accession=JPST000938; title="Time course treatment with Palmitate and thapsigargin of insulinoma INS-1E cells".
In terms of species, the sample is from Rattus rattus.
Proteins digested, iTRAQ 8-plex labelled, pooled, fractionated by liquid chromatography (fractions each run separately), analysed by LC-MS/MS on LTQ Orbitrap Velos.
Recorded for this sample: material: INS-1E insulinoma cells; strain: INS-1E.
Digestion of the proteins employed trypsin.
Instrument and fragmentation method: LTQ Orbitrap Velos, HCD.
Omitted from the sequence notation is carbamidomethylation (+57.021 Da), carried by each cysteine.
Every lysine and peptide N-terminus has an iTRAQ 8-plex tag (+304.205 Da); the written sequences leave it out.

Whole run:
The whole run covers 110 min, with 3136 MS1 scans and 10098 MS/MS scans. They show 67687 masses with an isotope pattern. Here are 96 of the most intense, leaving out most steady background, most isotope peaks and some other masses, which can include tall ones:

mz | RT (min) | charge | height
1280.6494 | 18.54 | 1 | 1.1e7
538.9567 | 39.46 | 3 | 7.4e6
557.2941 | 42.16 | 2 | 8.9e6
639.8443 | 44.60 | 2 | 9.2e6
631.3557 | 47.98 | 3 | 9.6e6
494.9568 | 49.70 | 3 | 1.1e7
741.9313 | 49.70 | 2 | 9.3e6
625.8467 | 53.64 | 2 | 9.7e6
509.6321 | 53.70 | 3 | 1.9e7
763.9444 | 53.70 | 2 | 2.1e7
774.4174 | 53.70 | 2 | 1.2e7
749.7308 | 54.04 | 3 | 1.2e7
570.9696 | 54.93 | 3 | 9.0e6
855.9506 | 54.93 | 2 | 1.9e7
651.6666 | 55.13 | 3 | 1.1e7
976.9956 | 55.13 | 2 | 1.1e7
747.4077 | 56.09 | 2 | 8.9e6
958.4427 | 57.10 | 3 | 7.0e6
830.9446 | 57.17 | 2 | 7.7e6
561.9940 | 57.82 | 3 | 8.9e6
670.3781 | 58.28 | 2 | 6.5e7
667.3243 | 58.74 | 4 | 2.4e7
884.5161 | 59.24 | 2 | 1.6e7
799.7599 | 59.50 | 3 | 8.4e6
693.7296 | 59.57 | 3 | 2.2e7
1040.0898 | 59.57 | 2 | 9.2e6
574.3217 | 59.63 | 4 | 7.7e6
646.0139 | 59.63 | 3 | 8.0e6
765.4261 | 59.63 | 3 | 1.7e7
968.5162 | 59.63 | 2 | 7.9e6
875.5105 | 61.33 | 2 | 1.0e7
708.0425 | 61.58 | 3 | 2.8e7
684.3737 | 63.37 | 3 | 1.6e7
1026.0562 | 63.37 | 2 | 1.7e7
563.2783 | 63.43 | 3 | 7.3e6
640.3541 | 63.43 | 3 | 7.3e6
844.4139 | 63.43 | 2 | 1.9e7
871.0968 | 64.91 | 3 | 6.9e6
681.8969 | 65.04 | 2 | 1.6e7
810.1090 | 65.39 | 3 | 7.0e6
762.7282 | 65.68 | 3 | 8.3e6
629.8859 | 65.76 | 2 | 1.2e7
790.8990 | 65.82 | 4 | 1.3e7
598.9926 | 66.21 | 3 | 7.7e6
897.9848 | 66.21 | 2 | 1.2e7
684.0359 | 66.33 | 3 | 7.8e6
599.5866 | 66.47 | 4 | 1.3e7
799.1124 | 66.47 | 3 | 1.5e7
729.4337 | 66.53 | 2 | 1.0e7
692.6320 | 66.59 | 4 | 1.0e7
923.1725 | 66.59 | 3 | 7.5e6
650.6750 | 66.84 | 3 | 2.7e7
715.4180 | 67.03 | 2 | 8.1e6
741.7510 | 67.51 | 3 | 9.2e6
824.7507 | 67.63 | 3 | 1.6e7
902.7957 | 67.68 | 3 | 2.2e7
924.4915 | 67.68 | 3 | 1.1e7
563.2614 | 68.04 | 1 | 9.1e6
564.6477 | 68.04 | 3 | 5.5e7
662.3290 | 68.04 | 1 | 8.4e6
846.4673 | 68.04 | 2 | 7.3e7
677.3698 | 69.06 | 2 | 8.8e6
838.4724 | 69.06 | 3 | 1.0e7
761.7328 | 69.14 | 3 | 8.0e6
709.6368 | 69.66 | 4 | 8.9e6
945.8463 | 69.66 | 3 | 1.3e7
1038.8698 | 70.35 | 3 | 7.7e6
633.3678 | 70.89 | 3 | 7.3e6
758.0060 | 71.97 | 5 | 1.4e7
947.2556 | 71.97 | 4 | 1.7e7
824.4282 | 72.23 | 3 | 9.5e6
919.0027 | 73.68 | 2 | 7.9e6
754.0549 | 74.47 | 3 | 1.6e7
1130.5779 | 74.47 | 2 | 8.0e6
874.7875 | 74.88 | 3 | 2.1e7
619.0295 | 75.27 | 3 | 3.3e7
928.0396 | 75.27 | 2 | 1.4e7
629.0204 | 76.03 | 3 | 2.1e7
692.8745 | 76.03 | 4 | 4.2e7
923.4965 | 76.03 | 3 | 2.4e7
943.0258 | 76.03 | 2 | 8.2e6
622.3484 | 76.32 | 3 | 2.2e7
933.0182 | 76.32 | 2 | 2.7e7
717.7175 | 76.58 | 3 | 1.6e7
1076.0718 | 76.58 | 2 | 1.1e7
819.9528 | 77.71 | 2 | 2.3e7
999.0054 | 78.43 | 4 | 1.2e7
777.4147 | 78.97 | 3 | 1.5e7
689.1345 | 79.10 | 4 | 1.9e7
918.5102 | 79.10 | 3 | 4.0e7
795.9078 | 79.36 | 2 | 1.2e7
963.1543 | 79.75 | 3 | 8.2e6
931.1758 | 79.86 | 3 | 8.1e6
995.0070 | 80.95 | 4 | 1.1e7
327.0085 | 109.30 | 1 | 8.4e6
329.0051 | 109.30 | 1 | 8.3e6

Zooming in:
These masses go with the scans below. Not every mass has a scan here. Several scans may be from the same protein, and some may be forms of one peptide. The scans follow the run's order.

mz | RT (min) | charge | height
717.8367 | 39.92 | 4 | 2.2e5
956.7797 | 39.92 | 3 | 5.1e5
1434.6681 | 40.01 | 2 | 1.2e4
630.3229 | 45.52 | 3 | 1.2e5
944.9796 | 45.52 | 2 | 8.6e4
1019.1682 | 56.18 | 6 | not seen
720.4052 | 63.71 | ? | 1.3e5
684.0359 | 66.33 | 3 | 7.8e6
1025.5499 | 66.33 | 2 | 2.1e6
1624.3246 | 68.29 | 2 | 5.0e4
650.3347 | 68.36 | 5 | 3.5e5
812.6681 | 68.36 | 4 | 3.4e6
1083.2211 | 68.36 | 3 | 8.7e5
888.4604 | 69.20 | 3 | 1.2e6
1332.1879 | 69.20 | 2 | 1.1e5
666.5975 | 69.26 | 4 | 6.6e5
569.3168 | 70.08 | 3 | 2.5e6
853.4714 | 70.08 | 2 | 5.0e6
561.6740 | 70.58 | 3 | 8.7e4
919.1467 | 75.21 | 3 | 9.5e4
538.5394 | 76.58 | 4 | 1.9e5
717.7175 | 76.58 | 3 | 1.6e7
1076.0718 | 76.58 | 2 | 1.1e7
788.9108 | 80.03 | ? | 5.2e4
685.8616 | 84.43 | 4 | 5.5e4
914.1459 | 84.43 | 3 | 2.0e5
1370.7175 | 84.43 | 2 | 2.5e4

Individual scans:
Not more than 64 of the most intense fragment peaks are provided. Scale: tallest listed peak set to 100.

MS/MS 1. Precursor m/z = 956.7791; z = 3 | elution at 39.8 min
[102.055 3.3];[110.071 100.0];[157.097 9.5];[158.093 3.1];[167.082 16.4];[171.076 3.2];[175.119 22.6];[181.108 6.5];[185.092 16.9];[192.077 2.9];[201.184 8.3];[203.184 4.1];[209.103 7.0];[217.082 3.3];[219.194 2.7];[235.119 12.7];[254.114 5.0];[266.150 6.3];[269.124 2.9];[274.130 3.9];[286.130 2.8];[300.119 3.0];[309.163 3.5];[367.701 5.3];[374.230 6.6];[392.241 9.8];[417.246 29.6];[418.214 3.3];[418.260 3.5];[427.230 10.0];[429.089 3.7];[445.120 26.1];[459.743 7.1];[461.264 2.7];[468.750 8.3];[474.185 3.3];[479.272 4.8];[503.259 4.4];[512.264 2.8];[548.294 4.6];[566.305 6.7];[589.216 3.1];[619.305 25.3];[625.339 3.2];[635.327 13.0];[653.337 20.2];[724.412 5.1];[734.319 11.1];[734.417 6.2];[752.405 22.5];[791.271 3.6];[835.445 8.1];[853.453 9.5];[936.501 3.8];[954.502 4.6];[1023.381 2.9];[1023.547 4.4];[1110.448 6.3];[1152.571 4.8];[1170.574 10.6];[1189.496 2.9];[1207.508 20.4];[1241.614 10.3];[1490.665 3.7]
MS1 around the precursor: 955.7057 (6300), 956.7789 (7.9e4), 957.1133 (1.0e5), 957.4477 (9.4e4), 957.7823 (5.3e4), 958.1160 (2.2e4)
Call: SSSSVTTSEAHPSVPSSSDDSDLER
Confidence: confident, 99%
Fragment assignments:
110.071  immonium H
417.246  y3
619.305  y5
175.119  y1
752.405  b5
1207.508  y11
653.337  b4
185.092  internal PS
167.082  internal PS-H2O
635.327  b4-H2O
235.119  internal HP
734.319  y6
1170.574  b9
1241.614  b10
392.241  b1
853.453  b6
157.097  internal PS-CO
835.445  b6-H2O
209.103  internal AH
566.305  b3
181.108  internal AH-CO
1110.448  y10
724.412  a5
479.272  b2
1152.571  b9-H2O
954.502  b7
548.294  b3-H2O
936.501  b7-H2O
1490.665  y14
102.055  immonium E
217.082  internal SE
474.185  internal PSSSD
625.339  a4
589.216  internal PSSSDD
158.093  y1-NH3
1189.496  y11-H2O
461.264  b2-H2O

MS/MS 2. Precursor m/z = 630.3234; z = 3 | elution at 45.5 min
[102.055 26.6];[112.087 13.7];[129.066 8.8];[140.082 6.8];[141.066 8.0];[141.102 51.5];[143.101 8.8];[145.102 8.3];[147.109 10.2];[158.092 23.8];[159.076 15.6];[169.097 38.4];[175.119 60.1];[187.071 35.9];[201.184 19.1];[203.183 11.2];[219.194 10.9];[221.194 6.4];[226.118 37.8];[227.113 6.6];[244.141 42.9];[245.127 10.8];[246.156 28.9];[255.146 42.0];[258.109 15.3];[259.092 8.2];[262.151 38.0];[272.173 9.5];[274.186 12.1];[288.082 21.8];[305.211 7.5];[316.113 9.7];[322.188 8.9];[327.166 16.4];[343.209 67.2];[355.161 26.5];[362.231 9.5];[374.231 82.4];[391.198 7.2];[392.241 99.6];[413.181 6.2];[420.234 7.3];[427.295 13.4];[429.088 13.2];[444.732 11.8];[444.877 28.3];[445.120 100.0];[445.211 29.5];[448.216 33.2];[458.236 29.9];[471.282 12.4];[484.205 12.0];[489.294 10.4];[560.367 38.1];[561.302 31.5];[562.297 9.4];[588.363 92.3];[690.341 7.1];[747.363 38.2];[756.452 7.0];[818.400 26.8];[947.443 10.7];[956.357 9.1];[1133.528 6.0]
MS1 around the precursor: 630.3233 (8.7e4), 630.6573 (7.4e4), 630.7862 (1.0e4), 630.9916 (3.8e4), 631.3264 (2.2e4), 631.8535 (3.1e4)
Call: SPVPAGEEAGELGESR
Confidence: confident, 99%
Fragment assignments:
392.241  b1
588.363  b3
175.119  y1
244.141  y2-H2O
747.363  y7
560.367  a3
262.151  y2
226.118  internal PAG
448.216  y4
561.302  y5
818.400  y8
102.055  immonium E
355.161  internal PAGE
158.092  y1-NH3
258.109  internal AGE
112.087  immonium R-NH3
471.282  b2-H2O
484.205  internal PAGEE
245.127  y2-NH3
947.443  y9
489.294  b2
316.113  internal GEE
562.297  y5 isotope
305.211  tag ion
391.198  y3
690.341  y6
756.452  b5
1133.528  y11

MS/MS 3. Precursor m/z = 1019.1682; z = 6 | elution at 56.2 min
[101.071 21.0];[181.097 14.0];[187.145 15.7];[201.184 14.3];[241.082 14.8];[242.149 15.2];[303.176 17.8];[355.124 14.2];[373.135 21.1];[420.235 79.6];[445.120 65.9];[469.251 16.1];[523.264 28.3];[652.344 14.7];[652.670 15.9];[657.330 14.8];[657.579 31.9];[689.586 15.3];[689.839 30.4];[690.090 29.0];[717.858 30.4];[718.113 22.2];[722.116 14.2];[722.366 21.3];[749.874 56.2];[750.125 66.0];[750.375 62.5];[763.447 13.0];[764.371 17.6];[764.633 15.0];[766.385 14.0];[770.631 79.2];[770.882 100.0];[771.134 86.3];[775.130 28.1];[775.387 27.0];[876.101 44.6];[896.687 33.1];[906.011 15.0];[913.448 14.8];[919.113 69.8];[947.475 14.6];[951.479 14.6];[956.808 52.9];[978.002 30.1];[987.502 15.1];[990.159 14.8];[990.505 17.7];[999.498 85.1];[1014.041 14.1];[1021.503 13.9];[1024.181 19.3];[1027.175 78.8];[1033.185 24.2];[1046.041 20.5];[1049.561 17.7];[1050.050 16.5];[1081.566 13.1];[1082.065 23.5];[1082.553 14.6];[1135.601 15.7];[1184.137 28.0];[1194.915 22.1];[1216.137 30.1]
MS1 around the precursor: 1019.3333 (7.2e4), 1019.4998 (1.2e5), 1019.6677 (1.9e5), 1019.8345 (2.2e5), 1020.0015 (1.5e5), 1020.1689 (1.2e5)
Call: none found

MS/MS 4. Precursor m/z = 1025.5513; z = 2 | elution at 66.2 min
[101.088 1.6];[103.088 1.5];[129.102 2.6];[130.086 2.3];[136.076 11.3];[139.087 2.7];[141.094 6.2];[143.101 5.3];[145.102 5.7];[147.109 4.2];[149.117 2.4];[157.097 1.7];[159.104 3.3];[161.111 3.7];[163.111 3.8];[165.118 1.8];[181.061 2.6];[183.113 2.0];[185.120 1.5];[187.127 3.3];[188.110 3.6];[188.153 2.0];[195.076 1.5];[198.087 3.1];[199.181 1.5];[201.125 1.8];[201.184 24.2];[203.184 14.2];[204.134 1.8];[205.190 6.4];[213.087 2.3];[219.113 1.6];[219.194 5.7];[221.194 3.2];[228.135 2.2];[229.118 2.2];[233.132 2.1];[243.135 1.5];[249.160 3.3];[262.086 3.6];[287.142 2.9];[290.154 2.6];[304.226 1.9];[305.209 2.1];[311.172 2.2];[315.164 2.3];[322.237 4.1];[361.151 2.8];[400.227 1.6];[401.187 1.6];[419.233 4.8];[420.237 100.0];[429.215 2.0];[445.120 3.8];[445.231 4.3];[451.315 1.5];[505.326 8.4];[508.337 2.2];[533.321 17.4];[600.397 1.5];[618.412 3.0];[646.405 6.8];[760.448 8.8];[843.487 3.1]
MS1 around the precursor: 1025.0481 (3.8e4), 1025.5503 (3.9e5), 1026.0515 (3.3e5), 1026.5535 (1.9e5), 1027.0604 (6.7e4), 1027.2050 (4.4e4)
Call: DLLNM[Oxidation]YIETEGK
Confidence: confident, 99%
Fragment assignments:
420.237  b1
533.321  b2
136.076  immonium Y
760.448  b4
505.326  a2
646.405  b3
262.086  internal NM[Oxidation]
843.487  b5-CH4SO
618.412  a3
228.135  internal LN
508.337  y2
305.209  tag ion
451.315  y1
243.135  internal IE

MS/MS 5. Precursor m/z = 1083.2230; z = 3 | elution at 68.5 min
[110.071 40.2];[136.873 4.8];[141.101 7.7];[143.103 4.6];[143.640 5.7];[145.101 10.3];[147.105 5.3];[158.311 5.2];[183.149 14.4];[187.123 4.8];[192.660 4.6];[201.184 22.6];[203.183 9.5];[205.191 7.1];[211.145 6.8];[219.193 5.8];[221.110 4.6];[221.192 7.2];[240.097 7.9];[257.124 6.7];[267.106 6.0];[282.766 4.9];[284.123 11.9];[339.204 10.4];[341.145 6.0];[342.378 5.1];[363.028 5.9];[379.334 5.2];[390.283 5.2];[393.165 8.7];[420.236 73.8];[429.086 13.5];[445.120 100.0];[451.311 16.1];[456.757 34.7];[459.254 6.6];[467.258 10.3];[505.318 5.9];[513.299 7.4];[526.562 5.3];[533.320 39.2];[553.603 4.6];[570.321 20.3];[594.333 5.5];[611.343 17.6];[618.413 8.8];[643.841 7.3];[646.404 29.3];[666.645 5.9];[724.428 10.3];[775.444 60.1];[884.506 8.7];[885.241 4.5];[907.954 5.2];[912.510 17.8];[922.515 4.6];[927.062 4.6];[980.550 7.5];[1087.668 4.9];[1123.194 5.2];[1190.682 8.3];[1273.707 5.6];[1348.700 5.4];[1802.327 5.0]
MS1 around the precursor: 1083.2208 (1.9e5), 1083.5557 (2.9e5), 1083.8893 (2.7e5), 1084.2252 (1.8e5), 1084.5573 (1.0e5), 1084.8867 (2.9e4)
Call: DIIEHLNM[Oxidation]AGGPADTSDPLQQICK
Confidence: confident, 99%
Fragment assignments:
420.236  b1
775.444  b4
110.071  immonium H
533.320  b2
456.757  b5++
646.404  b3
570.321  b7++
912.510  b5
611.343  y2
451.311  y1
183.149  internal PL-CO
284.123  internal PAD
339.204  internal PLQ
724.428  y3
467.258  internal PLQQ
618.413  a3
884.506  a5
1190.682  y7
980.550  y5
513.299  b6++
643.841  b8++
211.145  internal PL
257.124  internal QQ
267.106  internal EH
341.145  internal GPAD
505.318  a2
594.333  y2-NH3

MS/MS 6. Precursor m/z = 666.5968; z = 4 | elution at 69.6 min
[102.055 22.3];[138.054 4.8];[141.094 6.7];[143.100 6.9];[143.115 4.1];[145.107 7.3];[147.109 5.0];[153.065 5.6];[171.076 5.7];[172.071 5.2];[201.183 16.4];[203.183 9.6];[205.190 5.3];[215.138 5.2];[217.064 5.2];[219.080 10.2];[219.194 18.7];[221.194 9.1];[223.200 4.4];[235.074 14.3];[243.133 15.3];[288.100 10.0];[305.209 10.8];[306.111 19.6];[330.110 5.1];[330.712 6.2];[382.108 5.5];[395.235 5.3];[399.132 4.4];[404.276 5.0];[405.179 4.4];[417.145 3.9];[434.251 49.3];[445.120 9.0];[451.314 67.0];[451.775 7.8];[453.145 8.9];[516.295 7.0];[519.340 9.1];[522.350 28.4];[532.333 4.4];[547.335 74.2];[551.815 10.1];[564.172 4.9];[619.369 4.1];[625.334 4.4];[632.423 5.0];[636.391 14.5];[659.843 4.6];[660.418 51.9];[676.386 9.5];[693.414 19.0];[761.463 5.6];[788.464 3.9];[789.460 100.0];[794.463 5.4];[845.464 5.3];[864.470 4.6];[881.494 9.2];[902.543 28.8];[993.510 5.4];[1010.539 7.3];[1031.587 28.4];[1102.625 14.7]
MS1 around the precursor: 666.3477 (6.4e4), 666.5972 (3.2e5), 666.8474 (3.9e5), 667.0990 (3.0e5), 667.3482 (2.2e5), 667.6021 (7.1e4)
Call: ELLELEAM[Oxidation]SM[Oxidation]AVESTGNAK
Confidence: confident, 99%
Fragment assignments:
789.460  b4
547.335  b2
451.314  y1
660.418  b3
434.251  b1
902.543  b5
522.350  y2
1031.587  b6
102.055  immonium E
306.111  internal AM[Oxidation]S
693.414  y4
243.133  internal LE
1102.625  b7
636.391  y3
235.074  internal M[Oxidation]S
305.209  tag ion
219.080  internal AM[Oxidation]
288.100  internal AM[Oxidation]S-H2O
676.386  y4-NH3
881.494  y6
519.340  a2
453.145  internal AM[Oxidation]SM[Oxidation]
1010.539  y7
761.463  a4
382.108  internal M[Oxidation]SM[Oxidation]
794.463  y5
993.510  y7-NH3
172.071  internal GN
215.138  internal LE-CO
217.064  internal M[Oxidation]S-H2O
632.423  a3
864.470  y6-NH3
405.179  internal SM[Oxidation]AV
619.369  y3-NH3

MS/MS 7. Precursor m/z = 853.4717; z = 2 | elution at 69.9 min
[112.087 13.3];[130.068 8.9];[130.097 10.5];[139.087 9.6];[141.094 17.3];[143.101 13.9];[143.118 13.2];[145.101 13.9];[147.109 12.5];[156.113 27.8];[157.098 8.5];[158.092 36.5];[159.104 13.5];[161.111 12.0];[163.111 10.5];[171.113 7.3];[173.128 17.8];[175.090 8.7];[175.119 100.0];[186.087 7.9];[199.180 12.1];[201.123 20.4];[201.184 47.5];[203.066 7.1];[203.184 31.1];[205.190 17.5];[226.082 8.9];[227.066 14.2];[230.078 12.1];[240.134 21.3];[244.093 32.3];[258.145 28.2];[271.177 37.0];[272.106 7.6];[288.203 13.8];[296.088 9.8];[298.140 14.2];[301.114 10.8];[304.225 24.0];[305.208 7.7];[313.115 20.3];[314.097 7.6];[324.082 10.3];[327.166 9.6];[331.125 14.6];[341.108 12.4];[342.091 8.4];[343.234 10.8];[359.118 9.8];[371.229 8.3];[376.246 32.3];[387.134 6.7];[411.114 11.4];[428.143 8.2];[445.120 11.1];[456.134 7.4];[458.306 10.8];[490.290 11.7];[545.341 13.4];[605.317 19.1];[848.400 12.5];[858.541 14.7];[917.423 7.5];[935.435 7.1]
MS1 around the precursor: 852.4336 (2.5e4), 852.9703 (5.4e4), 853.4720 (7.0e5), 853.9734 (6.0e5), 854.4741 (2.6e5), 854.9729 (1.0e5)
Call: ANDQDSLISGILR
Confidence: confident, 99%
Fragment assignments:
175.119  y1
271.177  y2-NH3
158.092  y1-NH3
376.246  b1
258.145  internal ISG
240.134  internal ISG-H2O
313.115  internal QDS-H2O
605.317  b3
858.541  y8
331.125  internal QDS
288.203  y2
545.341  y5
112.087  immonium R-NH3
848.400  b5
490.290  b2
458.306  y4
359.118  internal DQD
371.229  internal LISG
305.208  tag ion
917.423  b6-H2O
935.435  b6

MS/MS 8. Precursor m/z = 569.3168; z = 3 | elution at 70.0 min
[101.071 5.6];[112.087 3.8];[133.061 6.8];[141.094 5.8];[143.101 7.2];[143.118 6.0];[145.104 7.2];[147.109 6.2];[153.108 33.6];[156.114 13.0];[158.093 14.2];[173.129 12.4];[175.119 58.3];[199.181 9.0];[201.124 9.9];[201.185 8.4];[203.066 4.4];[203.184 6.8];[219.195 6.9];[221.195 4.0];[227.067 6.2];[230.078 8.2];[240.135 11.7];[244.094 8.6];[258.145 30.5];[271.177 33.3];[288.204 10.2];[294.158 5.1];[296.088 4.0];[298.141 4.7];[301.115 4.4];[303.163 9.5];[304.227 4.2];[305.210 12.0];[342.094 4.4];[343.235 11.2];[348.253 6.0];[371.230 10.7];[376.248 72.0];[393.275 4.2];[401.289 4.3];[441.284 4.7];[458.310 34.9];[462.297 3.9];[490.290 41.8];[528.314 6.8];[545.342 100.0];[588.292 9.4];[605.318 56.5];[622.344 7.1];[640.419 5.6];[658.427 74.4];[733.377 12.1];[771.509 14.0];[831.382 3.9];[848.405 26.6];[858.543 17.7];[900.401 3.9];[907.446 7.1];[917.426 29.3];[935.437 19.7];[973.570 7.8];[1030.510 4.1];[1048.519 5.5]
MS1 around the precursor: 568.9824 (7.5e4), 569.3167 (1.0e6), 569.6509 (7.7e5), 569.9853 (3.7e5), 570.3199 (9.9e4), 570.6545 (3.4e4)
Same neutral mass as scan 7, in a different charge state and at about the same time. The peaks in common include that scan's b3, b5, b6, y1, y2, y4, y5 and y8.
Call: ANDQDSLISGILR
Confidence: confident, 99%
Fragment assignments:
545.342  y5
658.427  y6
376.248  b1
175.119  y1
605.318  b3
490.290  b2
458.310  y4
271.177  y2-NH3
258.145  internal ISG
917.426  b6-H2O
848.405  b5
935.437  b6
858.543  y8
158.093  y1-NH3
771.509  y7
173.129  internal SL-CO
733.377  b4
305.210  tag ion
240.135  internal ISG-H2O
371.230  internal LISG
288.204  y2
201.124  internal SL
588.292  b3-NH3
244.094  internal DQ
230.078  internal ND
973.570  y9
907.446  a6
528.314  y5-NH3
348.253  a1
640.419  y6-H2O
101.071  immonium Q
1048.519  b7
441.284  y4-NH3
203.066  internal DS
401.289  y3
1030.510  b7-H2O
831.382  b5-NH3
462.297  a2
112.087  immonium R-NH3

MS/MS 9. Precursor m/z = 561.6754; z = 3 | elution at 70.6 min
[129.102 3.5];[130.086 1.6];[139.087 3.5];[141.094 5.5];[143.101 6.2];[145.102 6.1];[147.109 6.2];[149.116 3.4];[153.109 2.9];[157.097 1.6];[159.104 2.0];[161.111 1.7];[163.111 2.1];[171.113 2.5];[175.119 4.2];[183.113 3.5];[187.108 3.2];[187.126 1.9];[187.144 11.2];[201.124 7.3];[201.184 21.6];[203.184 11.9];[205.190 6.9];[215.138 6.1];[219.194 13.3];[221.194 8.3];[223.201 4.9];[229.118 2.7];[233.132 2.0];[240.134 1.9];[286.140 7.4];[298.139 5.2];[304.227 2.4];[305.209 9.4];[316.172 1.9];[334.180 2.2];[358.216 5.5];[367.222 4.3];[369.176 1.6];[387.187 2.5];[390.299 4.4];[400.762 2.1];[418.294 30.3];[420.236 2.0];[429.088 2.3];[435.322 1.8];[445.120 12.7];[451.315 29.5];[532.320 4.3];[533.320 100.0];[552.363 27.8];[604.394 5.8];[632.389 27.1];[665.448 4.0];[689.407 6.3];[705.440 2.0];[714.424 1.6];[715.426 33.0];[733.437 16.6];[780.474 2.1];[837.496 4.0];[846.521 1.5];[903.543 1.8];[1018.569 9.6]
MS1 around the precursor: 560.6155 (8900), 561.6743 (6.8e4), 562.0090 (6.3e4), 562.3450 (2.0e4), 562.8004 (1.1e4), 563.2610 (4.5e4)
Call: LDVTLGDLTK
Confidence: confident, 99%
Fragment assignments:
533.320  b2
715.426  b4-H2O
418.294  b1
451.315  y1
552.363  y2
632.389  b3
733.437  b4
187.144  internal TL-CO
1018.569  b7
305.209  tag ion
286.140  internal LGD
201.124  internal VT
215.138  internal TL
604.394  a3
390.299  a1
837.496  y5
665.448  y3
183.113  internal VT-H2O
229.118  internal DL
171.113  internal LG
387.187  internal TLGD
780.474  y4
705.440  a4
903.543  b6
846.521  b5

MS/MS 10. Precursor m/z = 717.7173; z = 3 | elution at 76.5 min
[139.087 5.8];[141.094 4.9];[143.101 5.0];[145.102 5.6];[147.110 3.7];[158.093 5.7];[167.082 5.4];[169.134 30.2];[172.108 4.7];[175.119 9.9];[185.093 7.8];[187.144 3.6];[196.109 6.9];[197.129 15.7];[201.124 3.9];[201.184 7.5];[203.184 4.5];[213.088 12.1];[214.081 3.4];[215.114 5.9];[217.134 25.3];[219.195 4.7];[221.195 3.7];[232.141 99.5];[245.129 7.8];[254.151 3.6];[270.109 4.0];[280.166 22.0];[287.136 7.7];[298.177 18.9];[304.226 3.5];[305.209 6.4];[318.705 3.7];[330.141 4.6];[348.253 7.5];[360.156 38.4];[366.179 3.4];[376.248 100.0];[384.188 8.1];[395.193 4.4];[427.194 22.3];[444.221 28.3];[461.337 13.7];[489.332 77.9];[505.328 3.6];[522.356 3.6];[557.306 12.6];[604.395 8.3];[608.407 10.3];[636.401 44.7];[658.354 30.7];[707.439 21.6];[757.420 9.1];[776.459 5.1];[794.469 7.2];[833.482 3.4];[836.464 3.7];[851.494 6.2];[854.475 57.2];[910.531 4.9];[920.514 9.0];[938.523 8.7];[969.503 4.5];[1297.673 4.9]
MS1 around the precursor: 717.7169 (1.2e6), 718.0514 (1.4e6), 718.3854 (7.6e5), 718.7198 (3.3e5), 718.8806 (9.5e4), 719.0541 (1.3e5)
Call: AIFASGSPFDPVTLPDGR
Confidence: confident, 99%
Fragment assignments:
376.248  b1
232.141  y2
489.332  b2
854.475  y8
636.401  b3
360.156  internal PFD
658.354  y6
169.134  internal PV-CO
444.221  y4
217.134  internal PF-CO
427.194  y4-NH3
280.166  internal PVT-H2O
707.439  b4
298.177  internal PVT
197.129  internal PV
461.337  a2
557.306  y5
213.088  internal DP
608.407  a3
175.119  y1
757.420  y7
920.514  b7-H2O
938.523  b7
245.129  internal PF
185.093  internal SP
348.253  a1
794.469  b5
305.209  tag ion
851.494  b6
215.114  y2-NH3
158.093  y1-NH3
167.082  internal SP-H2O
776.459  b5-H2O
1297.673  b10
910.531  a7
330.141  y3-NH3
969.503  y9
270.109  internal PDG
201.124  internal VT
836.464  y8-H2O
833.482  b6-H2O

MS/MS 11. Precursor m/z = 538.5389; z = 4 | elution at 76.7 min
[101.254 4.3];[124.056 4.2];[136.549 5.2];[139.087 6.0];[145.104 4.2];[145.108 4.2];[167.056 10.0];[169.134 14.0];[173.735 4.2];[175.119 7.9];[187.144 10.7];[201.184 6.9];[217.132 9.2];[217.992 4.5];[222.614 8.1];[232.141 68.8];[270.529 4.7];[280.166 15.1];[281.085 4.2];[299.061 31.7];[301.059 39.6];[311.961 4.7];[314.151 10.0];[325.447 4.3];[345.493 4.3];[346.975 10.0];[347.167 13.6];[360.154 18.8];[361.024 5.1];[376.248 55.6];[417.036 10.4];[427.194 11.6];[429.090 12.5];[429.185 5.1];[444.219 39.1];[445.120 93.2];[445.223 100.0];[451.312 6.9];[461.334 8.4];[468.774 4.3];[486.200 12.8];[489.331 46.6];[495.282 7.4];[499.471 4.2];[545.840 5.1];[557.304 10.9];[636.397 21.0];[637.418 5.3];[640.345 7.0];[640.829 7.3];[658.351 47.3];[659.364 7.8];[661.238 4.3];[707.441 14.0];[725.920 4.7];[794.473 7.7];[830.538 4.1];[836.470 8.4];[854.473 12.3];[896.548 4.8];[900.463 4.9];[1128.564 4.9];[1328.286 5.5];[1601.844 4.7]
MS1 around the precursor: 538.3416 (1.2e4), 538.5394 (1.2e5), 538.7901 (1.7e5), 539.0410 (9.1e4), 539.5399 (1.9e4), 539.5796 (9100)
Same neutral mass as scan 10, at another charge and at about the same time. Recurring here: that scan's b4, b5, y1, y2, y4, y5, y6 and y8.
Call: AIFASGSPFDPVTLPDGR
Confidence: confident, 99%
Fragment assignments:
232.141  y2
376.248  b1
658.351  y6
489.331  b2
444.219  y4
636.397  b3
360.154  internal PFD
707.441  b4
347.167  y3
854.473  y8
427.194  y4-NH3
557.304  y5
836.470  y8-H2O
461.334  a2
222.614  y4++
175.119  y1
659.364  y6 isotope
794.473  b5
640.345  y6-H2O

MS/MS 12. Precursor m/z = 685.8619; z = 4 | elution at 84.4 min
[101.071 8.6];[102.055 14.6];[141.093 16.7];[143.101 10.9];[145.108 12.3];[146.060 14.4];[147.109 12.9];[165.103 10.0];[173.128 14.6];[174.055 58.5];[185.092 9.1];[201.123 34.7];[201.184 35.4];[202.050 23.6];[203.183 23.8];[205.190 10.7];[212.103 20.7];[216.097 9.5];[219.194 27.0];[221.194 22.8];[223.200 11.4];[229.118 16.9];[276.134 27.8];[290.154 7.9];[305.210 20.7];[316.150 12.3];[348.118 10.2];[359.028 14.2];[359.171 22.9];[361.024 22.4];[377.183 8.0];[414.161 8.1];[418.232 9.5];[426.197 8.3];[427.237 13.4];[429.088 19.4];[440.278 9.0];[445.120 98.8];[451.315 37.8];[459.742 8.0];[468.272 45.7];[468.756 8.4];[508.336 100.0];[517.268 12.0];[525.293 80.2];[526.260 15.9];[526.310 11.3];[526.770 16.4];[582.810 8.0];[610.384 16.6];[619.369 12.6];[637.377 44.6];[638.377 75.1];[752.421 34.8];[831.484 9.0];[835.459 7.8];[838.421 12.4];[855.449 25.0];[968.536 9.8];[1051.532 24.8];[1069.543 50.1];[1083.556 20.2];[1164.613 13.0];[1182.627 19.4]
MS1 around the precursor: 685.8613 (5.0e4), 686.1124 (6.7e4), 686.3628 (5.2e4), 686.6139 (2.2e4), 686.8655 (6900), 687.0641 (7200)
Call: YGINTTDIFQTVDLW[Dioxidation]EGK
Confidence: probable, 90%
Fragment assignments:
508.336  y2
525.293  b2
638.377  b3
1069.543  b7
468.272  b1
637.377  y3
451.315  y1
752.421  b4
201.123  internal TV
276.134  internal FQ
855.449  y4
1051.532  b7-H2O
359.171  internal FQT-H2O
305.210  tag ion
1083.556  y6
1182.627  b8
229.118  internal DI
610.384  a3
173.128  internal TV-CO
102.055  immonium E
1164.613  b8-H2O
619.369  y3-H2O
838.421  y4-NH3
316.150  internal TVD
348.118  internal W[Dioxidation]E
968.536  y5
216.097  internal NT
440.278  a1
101.071  immonium Q
582.810  y7-H2O++
377.183  internal FQT
835.459  b5-H2O

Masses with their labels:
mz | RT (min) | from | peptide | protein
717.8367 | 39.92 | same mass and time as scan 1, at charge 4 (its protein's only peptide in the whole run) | SSSSVTTSEAHPSVPSSSDDSDLER | Vasp (rests on one peptide)
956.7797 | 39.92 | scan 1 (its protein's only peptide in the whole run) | SSSSVTTSEAHPSVPSSSDDSDLER | Vasp (rests on one peptide)
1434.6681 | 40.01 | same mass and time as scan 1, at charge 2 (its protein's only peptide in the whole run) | SSSSVTTSEAHPSVPSSSDDSDLER | Vasp (rests on one peptide)
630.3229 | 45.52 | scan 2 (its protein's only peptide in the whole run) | SPVPAGEEAGELGESR | Vps39 (rests on one peptide)
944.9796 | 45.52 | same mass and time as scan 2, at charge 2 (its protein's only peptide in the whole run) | SPVPAGEEAGELGESR | Vps39 (rests on one peptide)
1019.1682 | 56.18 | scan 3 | not assigned | -
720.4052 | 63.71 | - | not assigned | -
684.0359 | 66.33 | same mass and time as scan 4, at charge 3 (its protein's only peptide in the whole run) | DLLNM[Oxidation]YIETEGK | Hsph1 (rests on one peptide)
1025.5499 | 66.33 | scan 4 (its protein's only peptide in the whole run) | DLLNM[Oxidation]YIETEGK | Hsph1 (rests on one peptide)
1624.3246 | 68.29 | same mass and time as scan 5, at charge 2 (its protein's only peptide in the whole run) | DIIEHLNM[Oxidation]AGGPADTSDPLQQICK | Nup62 (rests on one peptide)
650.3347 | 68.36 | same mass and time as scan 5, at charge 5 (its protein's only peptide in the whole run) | DIIEHLNM[Oxidation]AGGPADTSDPLQQICK | Nup62 (rests on one peptide)
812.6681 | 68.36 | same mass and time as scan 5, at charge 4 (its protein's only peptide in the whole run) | DIIEHLNM[Oxidation]AGGPADTSDPLQQICK | Nup62 (rests on one peptide)
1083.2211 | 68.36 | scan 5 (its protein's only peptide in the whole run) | DIIEHLNM[Oxidation]AGGPADTSDPLQQICK | Nup62 (rests on one peptide)
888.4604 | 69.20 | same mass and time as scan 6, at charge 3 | ELLELEAM[Oxidation]SM[Oxidation]AVESTGNAK | Mvp
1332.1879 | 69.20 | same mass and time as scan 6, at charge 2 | ELLELEAM[Oxidation]SM[Oxidation]AVESTGNAK | Mvp
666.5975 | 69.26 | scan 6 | ELLELEAM[Oxidation]SM[Oxidation]AVESTGNAK | Mvp
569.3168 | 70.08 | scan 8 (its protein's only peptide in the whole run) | ANDQDSLISGILR | Tbc1d15 (rests on one peptide)
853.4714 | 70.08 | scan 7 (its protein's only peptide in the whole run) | ANDQDSLISGILR | Tbc1d15 (rests on one peptide)
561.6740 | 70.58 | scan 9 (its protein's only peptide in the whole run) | LDVTLGDLTK | Inppl1 (rests on one peptide)
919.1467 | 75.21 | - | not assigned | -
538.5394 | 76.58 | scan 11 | AIFASGSPFDPVTLPDGR | Me1
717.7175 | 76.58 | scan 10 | AIFASGSPFDPVTLPDGR | Me1
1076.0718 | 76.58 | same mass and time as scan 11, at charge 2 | AIFASGSPFDPVTLPDGR | Me1
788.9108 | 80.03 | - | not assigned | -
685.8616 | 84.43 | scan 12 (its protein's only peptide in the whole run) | YGINTTDIFQTVDLW[Dioxidation]EGK | Tagln2 (rests on one peptide)
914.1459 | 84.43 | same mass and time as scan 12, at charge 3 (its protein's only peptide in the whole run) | YGINTTDIFQTVDLW[Dioxidation]EGK | Tagln2 (rests on one peptide)
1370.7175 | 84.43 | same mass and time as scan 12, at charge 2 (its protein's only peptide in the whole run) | YGINTTDIFQTVDLW[Dioxidation]EGK | Tagln2 (rests on one peptide)